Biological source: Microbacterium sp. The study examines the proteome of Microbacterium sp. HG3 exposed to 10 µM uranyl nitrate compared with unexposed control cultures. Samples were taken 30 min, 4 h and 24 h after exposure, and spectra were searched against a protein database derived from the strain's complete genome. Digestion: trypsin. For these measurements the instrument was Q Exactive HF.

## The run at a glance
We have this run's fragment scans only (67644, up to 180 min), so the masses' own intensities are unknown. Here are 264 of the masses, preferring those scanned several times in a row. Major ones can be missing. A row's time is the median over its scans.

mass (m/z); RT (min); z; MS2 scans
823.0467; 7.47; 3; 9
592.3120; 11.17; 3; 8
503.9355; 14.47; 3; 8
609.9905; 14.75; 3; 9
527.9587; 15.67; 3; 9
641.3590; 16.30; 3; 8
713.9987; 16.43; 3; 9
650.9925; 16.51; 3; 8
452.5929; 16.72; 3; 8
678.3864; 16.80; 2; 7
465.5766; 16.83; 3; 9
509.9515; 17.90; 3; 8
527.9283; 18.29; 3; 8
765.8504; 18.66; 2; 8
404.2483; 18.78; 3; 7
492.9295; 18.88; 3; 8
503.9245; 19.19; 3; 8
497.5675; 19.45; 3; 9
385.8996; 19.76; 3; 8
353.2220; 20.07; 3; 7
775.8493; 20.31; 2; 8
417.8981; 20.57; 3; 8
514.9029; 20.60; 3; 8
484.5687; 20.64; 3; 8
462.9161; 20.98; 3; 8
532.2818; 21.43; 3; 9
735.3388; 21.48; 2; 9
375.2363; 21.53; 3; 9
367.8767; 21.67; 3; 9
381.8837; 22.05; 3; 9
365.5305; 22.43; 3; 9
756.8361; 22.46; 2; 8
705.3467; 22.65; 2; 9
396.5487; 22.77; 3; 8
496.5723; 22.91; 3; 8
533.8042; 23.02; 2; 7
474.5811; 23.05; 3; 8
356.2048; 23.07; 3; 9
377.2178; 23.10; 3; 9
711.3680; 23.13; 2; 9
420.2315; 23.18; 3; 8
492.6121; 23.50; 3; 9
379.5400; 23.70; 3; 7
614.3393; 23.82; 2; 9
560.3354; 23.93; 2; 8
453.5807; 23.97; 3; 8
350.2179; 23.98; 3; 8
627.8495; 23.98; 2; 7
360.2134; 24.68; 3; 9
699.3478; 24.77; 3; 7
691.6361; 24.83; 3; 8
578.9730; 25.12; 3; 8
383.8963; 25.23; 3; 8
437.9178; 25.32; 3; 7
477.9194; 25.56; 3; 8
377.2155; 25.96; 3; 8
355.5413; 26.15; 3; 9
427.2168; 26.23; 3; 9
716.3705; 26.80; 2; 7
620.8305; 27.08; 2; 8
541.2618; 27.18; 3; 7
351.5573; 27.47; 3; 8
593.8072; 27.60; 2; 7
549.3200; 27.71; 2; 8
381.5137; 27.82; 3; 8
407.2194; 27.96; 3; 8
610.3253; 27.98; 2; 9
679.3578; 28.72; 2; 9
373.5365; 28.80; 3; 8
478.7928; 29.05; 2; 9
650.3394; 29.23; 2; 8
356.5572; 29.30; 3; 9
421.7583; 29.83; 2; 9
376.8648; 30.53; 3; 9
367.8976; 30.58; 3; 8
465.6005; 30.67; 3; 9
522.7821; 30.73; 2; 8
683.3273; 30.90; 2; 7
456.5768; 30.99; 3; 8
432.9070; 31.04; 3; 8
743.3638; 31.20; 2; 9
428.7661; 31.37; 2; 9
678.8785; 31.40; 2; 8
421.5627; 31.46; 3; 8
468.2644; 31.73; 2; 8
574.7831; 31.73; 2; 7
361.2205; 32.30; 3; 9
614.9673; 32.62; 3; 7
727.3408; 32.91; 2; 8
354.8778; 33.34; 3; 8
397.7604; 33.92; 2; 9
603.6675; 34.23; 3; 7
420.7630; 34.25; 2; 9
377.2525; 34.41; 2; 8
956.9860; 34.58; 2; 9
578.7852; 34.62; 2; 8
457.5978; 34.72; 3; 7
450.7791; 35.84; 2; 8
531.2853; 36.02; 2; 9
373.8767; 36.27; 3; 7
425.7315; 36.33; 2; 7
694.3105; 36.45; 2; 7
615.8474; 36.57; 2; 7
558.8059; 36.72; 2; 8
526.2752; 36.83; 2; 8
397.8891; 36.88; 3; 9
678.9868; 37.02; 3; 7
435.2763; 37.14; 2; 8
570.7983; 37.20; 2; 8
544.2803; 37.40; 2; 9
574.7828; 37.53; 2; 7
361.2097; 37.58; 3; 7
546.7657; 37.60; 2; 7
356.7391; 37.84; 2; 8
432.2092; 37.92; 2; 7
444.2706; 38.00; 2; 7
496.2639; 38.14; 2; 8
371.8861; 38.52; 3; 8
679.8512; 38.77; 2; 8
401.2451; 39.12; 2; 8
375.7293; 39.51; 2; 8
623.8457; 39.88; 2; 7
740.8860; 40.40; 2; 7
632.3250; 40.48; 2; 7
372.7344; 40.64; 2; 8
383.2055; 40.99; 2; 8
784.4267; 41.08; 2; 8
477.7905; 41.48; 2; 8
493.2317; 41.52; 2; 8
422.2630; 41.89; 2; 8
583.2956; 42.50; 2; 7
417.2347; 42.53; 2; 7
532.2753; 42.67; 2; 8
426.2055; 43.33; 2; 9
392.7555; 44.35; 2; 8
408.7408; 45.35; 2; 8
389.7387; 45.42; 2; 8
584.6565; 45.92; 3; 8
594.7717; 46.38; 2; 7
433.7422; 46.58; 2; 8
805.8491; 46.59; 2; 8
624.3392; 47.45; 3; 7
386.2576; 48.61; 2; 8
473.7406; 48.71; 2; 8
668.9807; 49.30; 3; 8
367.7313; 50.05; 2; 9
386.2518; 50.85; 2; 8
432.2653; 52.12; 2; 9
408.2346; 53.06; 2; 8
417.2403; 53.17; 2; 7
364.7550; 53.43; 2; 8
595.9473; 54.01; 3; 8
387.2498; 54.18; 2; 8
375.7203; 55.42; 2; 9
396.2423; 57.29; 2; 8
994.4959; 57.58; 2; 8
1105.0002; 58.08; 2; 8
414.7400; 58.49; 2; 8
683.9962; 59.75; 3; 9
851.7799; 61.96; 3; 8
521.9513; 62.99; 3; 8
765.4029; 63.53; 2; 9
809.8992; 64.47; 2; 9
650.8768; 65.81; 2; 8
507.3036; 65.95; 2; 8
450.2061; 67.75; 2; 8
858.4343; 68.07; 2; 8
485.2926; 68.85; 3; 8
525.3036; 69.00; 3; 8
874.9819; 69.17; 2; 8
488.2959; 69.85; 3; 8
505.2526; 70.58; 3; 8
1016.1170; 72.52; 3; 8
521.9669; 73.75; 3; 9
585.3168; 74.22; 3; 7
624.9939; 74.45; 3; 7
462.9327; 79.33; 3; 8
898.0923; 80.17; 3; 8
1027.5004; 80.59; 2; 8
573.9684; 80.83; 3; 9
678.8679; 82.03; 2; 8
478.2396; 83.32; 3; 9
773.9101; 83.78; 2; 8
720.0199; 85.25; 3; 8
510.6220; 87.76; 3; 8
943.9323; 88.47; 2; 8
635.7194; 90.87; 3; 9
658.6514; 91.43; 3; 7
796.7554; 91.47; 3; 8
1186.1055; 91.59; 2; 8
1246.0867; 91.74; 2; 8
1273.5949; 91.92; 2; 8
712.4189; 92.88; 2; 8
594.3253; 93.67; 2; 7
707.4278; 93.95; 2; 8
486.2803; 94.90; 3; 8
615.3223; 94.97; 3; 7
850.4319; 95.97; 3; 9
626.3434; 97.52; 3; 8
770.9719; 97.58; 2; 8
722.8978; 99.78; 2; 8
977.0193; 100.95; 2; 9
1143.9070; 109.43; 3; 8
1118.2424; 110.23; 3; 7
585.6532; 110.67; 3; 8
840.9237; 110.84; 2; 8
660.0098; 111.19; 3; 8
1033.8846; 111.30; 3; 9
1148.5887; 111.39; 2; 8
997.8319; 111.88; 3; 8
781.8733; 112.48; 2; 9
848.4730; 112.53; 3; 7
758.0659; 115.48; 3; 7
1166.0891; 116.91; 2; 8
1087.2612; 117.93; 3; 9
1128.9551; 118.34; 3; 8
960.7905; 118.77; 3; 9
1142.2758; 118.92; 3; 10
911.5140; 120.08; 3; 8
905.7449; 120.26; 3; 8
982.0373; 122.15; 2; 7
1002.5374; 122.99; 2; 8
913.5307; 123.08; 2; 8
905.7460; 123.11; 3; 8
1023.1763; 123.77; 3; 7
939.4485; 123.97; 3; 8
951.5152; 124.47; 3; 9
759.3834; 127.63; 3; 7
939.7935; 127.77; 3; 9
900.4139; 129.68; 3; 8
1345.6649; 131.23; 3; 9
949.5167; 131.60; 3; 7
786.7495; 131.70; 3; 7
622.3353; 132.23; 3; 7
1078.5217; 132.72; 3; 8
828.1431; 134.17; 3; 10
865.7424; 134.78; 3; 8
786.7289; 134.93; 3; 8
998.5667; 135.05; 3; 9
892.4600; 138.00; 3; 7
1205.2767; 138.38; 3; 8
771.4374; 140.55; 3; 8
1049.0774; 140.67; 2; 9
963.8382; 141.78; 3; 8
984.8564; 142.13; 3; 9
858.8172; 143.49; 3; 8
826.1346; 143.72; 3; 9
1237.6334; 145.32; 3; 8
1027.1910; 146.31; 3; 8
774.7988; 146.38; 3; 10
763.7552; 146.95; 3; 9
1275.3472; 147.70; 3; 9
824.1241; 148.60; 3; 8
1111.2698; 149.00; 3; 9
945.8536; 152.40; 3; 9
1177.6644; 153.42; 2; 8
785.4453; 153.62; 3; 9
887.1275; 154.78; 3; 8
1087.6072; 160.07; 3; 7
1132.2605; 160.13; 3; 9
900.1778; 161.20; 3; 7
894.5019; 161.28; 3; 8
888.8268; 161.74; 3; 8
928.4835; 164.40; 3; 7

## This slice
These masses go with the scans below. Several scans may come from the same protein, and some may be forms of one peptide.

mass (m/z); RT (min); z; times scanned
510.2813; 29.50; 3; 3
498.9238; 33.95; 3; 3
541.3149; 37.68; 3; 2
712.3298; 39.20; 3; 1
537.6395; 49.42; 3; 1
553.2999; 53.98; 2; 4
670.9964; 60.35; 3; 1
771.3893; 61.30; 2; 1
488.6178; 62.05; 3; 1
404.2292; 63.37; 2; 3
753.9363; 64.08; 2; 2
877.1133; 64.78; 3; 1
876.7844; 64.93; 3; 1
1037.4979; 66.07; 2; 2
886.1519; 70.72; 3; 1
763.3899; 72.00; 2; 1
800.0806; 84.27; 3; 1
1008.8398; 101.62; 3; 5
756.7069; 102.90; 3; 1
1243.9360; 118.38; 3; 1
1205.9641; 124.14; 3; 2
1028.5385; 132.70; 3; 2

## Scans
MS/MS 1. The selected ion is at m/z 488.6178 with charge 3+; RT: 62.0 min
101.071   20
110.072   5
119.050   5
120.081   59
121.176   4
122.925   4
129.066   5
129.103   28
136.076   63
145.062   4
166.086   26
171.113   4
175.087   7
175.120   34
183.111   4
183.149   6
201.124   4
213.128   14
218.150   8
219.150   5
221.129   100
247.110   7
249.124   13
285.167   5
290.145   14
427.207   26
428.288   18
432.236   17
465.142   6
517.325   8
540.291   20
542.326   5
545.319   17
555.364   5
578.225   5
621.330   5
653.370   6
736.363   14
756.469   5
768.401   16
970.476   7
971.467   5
Top candidate: RQFLYTLNPLAK, 99%
Interpreted peaks:
y2 218.150
y4 428.288
y5 542.326
y7 756.469
b2 285.167
b3 432.236
b4 545.319
y1-18 129.103
y2-17 201.124
a4 517.325
imm Q 101.071
imm F 120.081
imm Y 136.076

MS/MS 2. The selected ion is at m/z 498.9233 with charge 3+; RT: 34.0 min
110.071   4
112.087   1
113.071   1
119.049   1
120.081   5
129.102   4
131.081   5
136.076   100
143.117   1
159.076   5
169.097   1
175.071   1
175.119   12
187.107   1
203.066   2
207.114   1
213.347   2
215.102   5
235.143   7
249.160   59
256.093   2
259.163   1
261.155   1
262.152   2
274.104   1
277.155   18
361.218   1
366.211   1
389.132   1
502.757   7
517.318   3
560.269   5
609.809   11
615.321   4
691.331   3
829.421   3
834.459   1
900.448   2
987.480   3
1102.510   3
Top candidate: LYVDSADVDRVSR, 99%
Interpreted peaks:
y1 175.119
y2 262.152
y3 361.218
y4 517.318
y4^2 259.163
y6^2 366.211
y9^2 502.757
y10^2 560.269
y11^2 609.809
y12^2 691.331
b2 277.155
y5-17 615.321
y7-17 829.421
y8-17 900.448
y9-17 987.480
y10-17 1102.510
a2 249.160
int. SA-28 131.081
int. SA 159.076
int. VS-18 169.097
int. DS-28 175.071
int. VS 187.107
int. DS 203.066
int. VD 215.102
int. DSA-18 256.093
int. DSA 274.104
int. DSAD 389.132
imm R-17 112.087
imm Y 136.076

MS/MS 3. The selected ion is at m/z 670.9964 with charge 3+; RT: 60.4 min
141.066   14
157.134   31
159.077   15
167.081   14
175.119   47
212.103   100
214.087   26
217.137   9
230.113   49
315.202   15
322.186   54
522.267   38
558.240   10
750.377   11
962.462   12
Top candidate: ASAIFM[Oxidation]QAGRPDLDAEFR, 90%
From: Uncharacterized protein (F6W70_12215, A0AAD3X0R4, Microbacterium maritypicum)
Interpreted peaks:
y1 175.119
y2 322.186
y4 522.267
y6 750.377
y8 962.462
b2 159.077
b3 230.113
b2-18 141.066
b3-18 212.103

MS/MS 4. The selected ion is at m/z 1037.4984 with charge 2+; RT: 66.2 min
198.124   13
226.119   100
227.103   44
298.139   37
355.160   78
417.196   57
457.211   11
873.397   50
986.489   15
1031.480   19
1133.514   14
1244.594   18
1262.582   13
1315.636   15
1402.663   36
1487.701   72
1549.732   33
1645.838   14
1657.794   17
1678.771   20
Top candidate: VAPQEFSATNRPPFDPEAT, 55%; else AVPQEFSATNRPPFDPEAT, 30%
More than one sequence is compatible with the scan.
Interpreted peaks (first sequence):
y4 417.196
y8 873.397
y11 1244.594
y12 1315.636
y13 1402.663
y14 1549.732
y15 1678.771
b15 1657.794
int. PEA 298.139
int. PQE 355.160
int. PPFD 457.211

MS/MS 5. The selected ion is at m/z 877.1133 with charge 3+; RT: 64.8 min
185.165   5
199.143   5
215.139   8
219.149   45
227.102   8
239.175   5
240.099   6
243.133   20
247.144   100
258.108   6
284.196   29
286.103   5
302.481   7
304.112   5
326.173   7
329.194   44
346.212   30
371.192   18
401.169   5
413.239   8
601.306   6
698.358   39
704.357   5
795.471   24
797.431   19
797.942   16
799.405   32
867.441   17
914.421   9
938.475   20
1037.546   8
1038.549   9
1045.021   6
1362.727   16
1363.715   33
Top candidate: AVIEQYESDPRVTLLDTPSGGGAPR via the M+1 peak, 90%
Interpreted peaks:
y7 601.306
y8 698.358
y9 799.405
y10 914.421
y16^2 797.431
b3 284.196
b4 413.239
b6 704.357
int. IEQ 371.192
int. DTPS 401.169

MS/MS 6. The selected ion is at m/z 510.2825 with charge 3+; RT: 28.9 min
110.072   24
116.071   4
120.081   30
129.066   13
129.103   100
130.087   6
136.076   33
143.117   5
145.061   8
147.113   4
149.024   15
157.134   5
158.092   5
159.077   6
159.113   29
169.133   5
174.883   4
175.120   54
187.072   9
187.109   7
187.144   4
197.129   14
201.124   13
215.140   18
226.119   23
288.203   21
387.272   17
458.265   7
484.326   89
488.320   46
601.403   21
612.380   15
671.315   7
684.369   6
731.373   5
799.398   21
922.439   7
Top candidate: SVKSELSGEQPVLR, 90%
Interpreted peaks:
y1 175.120
y2 288.203
y3 387.272
y4 484.326
y5 612.380
b2 187.109
y1-17 158.092
a2 159.113
int. KSEL 458.265
Likely interfering peptide: EVREVADKITIVR [z=3] - y4 488.320, y5 601.403, b6 684.369, b7 799.398

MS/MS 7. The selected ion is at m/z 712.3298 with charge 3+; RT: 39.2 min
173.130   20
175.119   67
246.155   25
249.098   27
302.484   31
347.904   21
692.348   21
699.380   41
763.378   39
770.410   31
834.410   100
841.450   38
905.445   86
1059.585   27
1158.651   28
Top candidate: GGDADSRQNESLAAAEM[Oxidation]LGAR, 90%
Interpreted peaks:
y1 175.119
y2 246.155
y6 692.348
y7 763.378
y8 834.410
y9 905.445
y7-64 699.380
y8-64 770.410
y9-64 841.450

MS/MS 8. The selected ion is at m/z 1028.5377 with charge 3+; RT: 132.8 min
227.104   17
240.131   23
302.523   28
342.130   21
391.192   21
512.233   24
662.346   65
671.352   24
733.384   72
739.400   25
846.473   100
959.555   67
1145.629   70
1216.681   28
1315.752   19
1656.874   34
Top candidate: EKLESGIPLGAFGQPEDVAWIIASLASER, 90%
Interpreted peaks:
y3 391.192
y6 662.346
y7 733.384
y8 846.473
y9 959.555
y10 1145.629
y11 1216.681
y12 1315.752
y15 1656.874
b2-18 240.131
b7-18 739.400
int. PE 227.104
int. PED 342.130
int. PEDVA 512.233

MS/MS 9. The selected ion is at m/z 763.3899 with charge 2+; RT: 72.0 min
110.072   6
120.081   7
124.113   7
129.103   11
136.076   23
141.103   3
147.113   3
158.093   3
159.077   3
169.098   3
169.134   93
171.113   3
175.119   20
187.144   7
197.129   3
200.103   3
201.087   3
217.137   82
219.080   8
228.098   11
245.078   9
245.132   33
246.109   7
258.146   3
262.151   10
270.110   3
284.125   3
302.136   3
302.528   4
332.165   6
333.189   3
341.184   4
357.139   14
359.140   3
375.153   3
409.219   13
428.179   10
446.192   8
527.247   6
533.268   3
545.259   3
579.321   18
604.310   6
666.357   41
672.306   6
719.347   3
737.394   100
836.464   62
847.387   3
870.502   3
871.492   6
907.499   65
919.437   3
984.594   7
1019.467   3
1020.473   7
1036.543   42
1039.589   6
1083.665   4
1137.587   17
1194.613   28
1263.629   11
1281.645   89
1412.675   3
Top candidate: LMSGTEAVASGLFSR, 99%
Interpreted peaks:
y1 175.119
y2 262.151
y3 409.219
y5 579.321
y6 666.357
y7 737.394
y8 836.464
y9 907.499
y10 1036.543
y11 1137.587
y12 1194.613
y13 1281.645
y14 1412.675
b2 245.132
b3 332.165
y1-17 158.093
y13-18 1263.629
b7-18 672.306
a2 217.137
int. GT 159.077
int. AV 171.113
int. EA 201.087
int. MS 219.080
int. SGT-18 228.098
int. SGT 246.109
int. VAS 258.146
int. TEA-18 284.125
int. TEA 302.136
int. SGTE 375.153
imm F 120.081
Likely interfering peptide: TLTTRPSLIVALTAQDAAESAR [z=3] - y3 333.189, y5 533.268, y8 847.387, b8 870.502

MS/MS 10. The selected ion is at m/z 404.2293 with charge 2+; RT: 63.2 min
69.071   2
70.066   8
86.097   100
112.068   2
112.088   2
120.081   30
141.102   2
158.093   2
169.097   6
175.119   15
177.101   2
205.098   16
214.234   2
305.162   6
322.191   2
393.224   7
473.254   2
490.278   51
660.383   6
Top candidate: FGIPAFR, 95%
From: Uncharacterized protein (F6W70_12215, A0AAD3X0R4, Microbacterium maritypicum)
Interpreted peaks:
y1 175.119
y2 322.191
y3 393.224
y4 490.278
y6 660.383
b2 205.098
y1-17 158.093
y2-17 305.162
y4-17 473.254
a2 177.101
int. PA-28 141.102
int. PA 169.097
imm P 70.066
imm L/I 86.097
imm R-17 112.088
imm F 120.081

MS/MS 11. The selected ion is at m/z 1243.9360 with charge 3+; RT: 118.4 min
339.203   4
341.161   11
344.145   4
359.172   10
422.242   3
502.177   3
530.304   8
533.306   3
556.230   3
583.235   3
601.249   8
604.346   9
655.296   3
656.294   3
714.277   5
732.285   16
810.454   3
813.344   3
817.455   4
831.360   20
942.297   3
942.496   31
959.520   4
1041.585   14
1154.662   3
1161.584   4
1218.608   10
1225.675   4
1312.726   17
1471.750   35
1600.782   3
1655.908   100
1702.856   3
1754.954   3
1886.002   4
Top candidate: ATWLPQLTAMSEFGGYC[Carbamidomethyl]LTEPGVGSDAANVATSAVR via the M+2 peak, 90%
Interpreted peaks:
y5 533.306
y6 604.346
y8 817.455
y10 959.520
y12 1161.584
y13 1218.608
y16 1471.750
y17 1600.782
b3 359.172
b7 810.454
y10-17 942.496
b3-18 341.161
int. LPQ 339.203

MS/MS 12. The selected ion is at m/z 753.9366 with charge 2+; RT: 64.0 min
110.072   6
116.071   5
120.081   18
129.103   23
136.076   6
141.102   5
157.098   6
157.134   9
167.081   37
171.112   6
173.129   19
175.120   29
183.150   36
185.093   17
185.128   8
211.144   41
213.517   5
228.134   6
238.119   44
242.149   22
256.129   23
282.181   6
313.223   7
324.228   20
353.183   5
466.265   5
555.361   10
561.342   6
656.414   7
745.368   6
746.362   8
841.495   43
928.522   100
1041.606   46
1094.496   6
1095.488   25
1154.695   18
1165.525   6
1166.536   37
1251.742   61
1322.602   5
Top candidate: PSAPLLSGQTPLAVR, 99%
Interpreted peaks:
y1 175.120
y5 555.361
y6 656.414
y8 841.495
y9 928.522
y10 1041.606
y11 1154.695
y12 1251.742
b2 185.093
b3 256.129
b4 353.183
b5 466.265
b2-18 167.081
b3-18 238.119
b6-18 561.342
a2 157.098
a3 228.134
int. LA-28 157.134
int. AV 171.112
int. PL-28 183.150
int. LA 185.128
int. PL 211.144
int. APL 282.181
int. PLL 324.228

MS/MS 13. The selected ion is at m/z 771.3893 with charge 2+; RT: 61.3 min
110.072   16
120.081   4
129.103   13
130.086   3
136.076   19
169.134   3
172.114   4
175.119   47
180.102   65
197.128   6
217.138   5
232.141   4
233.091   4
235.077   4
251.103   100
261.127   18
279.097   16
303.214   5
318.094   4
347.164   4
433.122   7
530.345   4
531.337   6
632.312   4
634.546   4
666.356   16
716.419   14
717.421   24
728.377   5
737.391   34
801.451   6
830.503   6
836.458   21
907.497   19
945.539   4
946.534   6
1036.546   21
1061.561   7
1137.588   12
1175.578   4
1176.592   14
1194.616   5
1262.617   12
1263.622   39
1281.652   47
Against scan 9, the neutral mass is about 16.00 Da heavier. Shared peaks include that scan's y6, y7, y8, y9, y10, y11, y12 and y13. Moved by the same mass: that scan's b2 to 261.127.
Top candidate: LM[Oxidation]SGTEAVASGLFSR, 99%
Interpreted peaks:
y1 175.119
y6 666.356
y7 737.391
y8 836.458
y9 907.497
y10 1036.546
y11 1137.588
y12 1194.616
y13 1281.652
b2 261.127
y12-18 1176.592
y13-18 1263.622
y13-18^2 632.312
b2-64 197.128
b13-18 1262.617
imm F 120.081

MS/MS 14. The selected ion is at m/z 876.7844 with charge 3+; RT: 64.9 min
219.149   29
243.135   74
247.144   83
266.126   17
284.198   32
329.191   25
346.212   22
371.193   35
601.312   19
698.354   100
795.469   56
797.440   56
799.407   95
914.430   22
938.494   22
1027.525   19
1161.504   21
Top candidate: AVIEQYESDPRVTLLDTPSGGGAPR, 90%
Interpreted peaks:
y7 601.312
y8 698.354
y9 799.407
y10 914.430
y11 1027.525
y16^2 797.440
b3 284.198
int. IE 243.135
int. IEQ 371.193

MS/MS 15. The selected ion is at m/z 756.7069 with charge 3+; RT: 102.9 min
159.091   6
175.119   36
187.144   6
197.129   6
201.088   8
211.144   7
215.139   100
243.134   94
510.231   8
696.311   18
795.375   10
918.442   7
Top candidate: LELTGLMRPFDAEVWYGDR, 90%
From: ABC-F family ATP-binding cassette domain-containing protein (F6W70_14250, A0AAD3X1K7, Microbacterium maritypicum)
Interpreted peaks:
y1 175.119
y4 510.231
y5 696.311
y6 795.375
b2 243.134
a2 215.139
int. AE 201.088
imm W 159.091

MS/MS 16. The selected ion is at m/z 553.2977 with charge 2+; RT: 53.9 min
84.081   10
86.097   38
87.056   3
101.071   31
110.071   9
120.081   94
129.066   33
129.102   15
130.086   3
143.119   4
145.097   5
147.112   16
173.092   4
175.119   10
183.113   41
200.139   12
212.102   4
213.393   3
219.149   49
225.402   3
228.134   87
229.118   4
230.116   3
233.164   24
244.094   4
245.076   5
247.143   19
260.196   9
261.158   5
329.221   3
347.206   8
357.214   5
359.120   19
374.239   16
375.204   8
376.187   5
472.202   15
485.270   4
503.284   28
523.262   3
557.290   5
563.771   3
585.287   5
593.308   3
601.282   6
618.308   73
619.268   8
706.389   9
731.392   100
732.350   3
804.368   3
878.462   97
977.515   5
Top candidate: GAVFLDENLK, 99%
From: Uncharacterized protein (F6W70_12215, A0AAD3X0R4, Microbacterium maritypicum)
Interpreted peaks:
y1 147.112
y2 260.196
y3 374.239
y4 503.284
y5 618.308
y6 731.392
y7 878.462
b2 129.066
b3 228.134
b4 375.204
b7 732.350
y1-18 129.102
y1-17 130.086
y3-17 357.214
y4-18 485.270
y5-17 601.282
a2 101.071
a3 200.139
a4 347.206
int. VF-28 219.149
int. LD 229.118
int. FL-28 233.164
int. EN 244.094
int. DE 245.076
int. VF 247.143
int. FL 261.158
int. DEN 359.120
int. FLD 376.187
int. LDEN 472.202
imm K-17 84.081
imm L/I 86.097
imm N 87.056
imm F 120.081

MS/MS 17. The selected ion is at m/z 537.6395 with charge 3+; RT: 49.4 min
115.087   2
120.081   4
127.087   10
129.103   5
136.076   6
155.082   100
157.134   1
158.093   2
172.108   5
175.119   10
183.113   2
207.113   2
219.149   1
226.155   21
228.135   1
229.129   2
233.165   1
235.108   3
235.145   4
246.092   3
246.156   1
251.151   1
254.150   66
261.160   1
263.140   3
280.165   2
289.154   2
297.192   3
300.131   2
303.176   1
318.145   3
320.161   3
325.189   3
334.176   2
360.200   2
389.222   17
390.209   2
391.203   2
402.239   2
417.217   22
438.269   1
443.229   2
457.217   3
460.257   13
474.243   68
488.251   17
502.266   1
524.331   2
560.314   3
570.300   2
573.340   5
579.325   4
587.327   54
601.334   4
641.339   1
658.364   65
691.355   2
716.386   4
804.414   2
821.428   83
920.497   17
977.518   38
Top candidate: GAVFLDENLKHIVR, 60%
From: Uncharacterized protein (F6W70_12215, A0AAD3X0R4, Microbacterium maritypicum), if the peptide is right
Interpreted peaks:
y1 175.119
y4 524.331
b3 228.135
y1-17 158.093
imm F 120.081

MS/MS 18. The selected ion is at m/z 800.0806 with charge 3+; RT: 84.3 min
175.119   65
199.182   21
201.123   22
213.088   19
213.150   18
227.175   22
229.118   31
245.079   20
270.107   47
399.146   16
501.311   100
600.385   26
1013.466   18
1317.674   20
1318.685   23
Top candidate: GPDEVLLLDEPDNYLDVPTKR, 90%
From: ABC-F family ATP-binding cassette domain-containing protein (F6W70_14250, A0AAD3X1K7, Microbacterium maritypicum)
Interpreted peaks:
y1 175.119
y4 501.311
y5 600.385
y11 1317.674
b3 270.107
b4 399.146
int. EV-28 201.123
int. PD 213.088
int. LL 227.175
int. EV 229.118
y11 isotope 1318.685

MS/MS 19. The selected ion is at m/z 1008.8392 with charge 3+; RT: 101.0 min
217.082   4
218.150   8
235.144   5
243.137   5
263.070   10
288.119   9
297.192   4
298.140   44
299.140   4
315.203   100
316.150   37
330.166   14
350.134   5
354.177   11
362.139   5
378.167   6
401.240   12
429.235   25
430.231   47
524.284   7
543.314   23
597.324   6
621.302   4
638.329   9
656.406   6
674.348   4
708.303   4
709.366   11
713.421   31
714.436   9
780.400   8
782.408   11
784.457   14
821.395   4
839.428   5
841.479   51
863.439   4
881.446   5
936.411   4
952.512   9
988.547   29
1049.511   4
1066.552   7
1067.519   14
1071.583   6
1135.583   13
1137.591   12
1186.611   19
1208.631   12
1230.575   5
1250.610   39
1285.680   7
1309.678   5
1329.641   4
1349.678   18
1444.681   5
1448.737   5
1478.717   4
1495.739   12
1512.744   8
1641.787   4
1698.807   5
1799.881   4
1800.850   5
Top candidate: VGEPTGAARLANAM[Oxidation]VGALGGDGGALTPGEAATR, 60%
Interpreted peaks:
y15 1329.641
b9 839.428
b10 952.512
b12 1137.591
b13 1208.631
y17-18 1495.739
precursor^2 1512.744

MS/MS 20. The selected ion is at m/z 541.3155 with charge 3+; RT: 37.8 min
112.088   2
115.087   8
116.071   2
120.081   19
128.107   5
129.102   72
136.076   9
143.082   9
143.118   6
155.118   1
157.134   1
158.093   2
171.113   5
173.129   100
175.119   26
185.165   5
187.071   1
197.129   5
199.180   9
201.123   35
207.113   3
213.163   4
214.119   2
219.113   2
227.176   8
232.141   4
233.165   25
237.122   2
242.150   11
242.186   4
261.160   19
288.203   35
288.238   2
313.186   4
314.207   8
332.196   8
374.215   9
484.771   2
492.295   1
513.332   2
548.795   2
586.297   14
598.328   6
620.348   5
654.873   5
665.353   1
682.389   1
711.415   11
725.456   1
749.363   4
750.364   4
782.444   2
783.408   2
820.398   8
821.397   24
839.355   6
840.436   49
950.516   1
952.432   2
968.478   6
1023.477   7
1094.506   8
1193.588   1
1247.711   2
Top candidate: TVLLVSHDRELLAR, 90%
From: ABC-F family ATP-binding cassette domain-containing protein (F6W70_14250, A0AAD3X1K7, Microbacterium maritypicum)
Interpreted peaks:
y1 175.119
y9^2 548.795
y10^2 598.328
y11^2 654.873
y12^2 711.415
b2 201.123
b3 314.207
y1-17 158.093
a2 173.129
imm R-17 112.088
Likely interfering peptide: IFAYPDAQR [z=2] - b2 261.160, b3 332.196, y3 374.215, y5 586.297, y6 749.363, y7 820.398

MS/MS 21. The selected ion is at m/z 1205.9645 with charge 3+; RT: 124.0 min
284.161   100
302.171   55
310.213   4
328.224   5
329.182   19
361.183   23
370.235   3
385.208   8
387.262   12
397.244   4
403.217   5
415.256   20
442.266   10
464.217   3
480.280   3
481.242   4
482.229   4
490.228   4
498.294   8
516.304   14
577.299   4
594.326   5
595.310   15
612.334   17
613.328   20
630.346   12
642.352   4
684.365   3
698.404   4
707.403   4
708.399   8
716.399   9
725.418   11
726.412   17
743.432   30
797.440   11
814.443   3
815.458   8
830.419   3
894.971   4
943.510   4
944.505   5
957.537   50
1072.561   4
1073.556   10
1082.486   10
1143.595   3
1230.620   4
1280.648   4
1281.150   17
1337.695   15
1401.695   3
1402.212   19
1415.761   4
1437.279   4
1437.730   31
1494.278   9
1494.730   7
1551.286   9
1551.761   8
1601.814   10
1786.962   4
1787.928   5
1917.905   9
Top candidate: STLITNIAELTTNVATADDRTGTLADAAVLIEGER, 90%
Interpreted peaks:
y3 361.183
y4 490.228
y6 716.399
y7 815.458
y9 957.537
y10 1072.561
y11 1143.595
y25^2 1280.648
y27^2 1401.695
b3 302.171
b4 415.256
b5 516.304
b6 630.346
b7 743.432
b9 943.510
b3-18 284.161
b4-18 397.244
b5-18 498.294
b6-18 612.334
b6-17 613.328
b7-18 725.418
b7-17 726.412
b8-17 797.440
a4 387.262
int. TLI-18 310.213
int. TLI 328.224
int. ITN 329.182
int. LITN 442.266
b9 isotope 944.505

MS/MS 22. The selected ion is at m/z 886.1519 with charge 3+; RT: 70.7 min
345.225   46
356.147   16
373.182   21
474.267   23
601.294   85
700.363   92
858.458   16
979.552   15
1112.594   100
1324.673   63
Top candidate: TDRLDVLLLHRPDALVEPEEVAR, 90%
From: Aldo/keto reductase (MLI01_06410, A0A4Y4B2A8, Microbacterium maritypicum)
Interpreted peaks:
y3 345.225
y4 474.267
y10 1112.594
y12 1324.673
b3 373.182
b5 601.294
b6 700.363
int. EPE 356.147

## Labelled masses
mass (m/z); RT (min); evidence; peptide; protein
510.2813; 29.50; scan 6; SVKSELSGEQPVLR; -
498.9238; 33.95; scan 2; LYVDSADVDRVSR; -
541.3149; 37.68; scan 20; TVLLVSHDRELLAR; ABC-F family ATP-binding cassette domain-containing protein (A0AAD3X1K7)
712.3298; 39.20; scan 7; GGDADSRQNESLAAAEM[Oxidation]LGAR; -
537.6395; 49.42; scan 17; GAVFLDENLKHIVR (uncertain); Uncharacterized protein (A0AAD3X0R4), if the peptide is right
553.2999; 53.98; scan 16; GAVFLDENLK; Uncharacterized protein (A0AAD3X0R4)
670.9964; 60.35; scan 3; ASAIFM[Oxidation]QAGRPDLDAEFR; Uncharacterized protein (A0AAD3X0R4)
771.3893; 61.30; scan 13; LM[Oxidation]SGTEAVASGLFSR; -
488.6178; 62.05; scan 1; RQFLYTLNPLAK; -
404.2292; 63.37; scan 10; FGIPAFR; Uncharacterized protein (A0AAD3X0R4)
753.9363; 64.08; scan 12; PSAPLLSGQTPLAVR; -
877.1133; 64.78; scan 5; AVIEQYESDPRVTLLDTPSGGGAPR via the M+1 peak; -
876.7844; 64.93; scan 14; AVIEQYESDPRVTLLDTPSGGGAPR; -
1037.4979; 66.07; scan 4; VAPQEFSATNRPPFDPEAT (uncertain); -
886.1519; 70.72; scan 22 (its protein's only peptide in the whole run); TDRLDVLLLHRPDALVEPEEVAR; Aldo/keto reductase (A0A4Y4B2A8) (rests on one peptide)
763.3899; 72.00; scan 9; LMSGTEAVASGLFSR; -
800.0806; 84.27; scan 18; GPDEVLLLDEPDNYLDVPTKR; ABC-F family ATP-binding cassette domain-containing protein (A0AAD3X1K7)
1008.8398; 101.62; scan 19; VGEPTGAARLANAM[Oxidation]VGALGGDGGALTPGEAATR (uncertain); -
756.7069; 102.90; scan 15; LELTGLMRPFDAEVWYGDR; ABC-F family ATP-binding cassette domain-containing protein (A0AAD3X1K7)
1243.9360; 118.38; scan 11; ATWLPQLTAMSEFGGYC[Carbamidomethyl]LTEPGVGSDAANVATSAVR via the M+2 peak; -
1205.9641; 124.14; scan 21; STLITNIAELTTNVATADDRTGTLADAAVLIEGER; -
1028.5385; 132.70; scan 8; EKLESGIPLGAFGQPEDVAWIIASLASER; -

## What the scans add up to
- Scans 3, 10 and 16: 3 peptides of Uncharacterized protein (F6W70_12215, A0AAD3X0R4, Microbacterium maritypicum). These scans cover residues 13-19, 43-60 and 119-128 of its 225 residues. Scan 17 may belong here too.
- Scans 15, 18 and 20: 3 peptides of ABC-F family ATP-binding cassette domain-containing protein (F6W70_14250, A0AAD3X1K7, Microbacterium maritypicum). These scans cover residues 179-199, 211-224 and 341-359 of its 562 residues.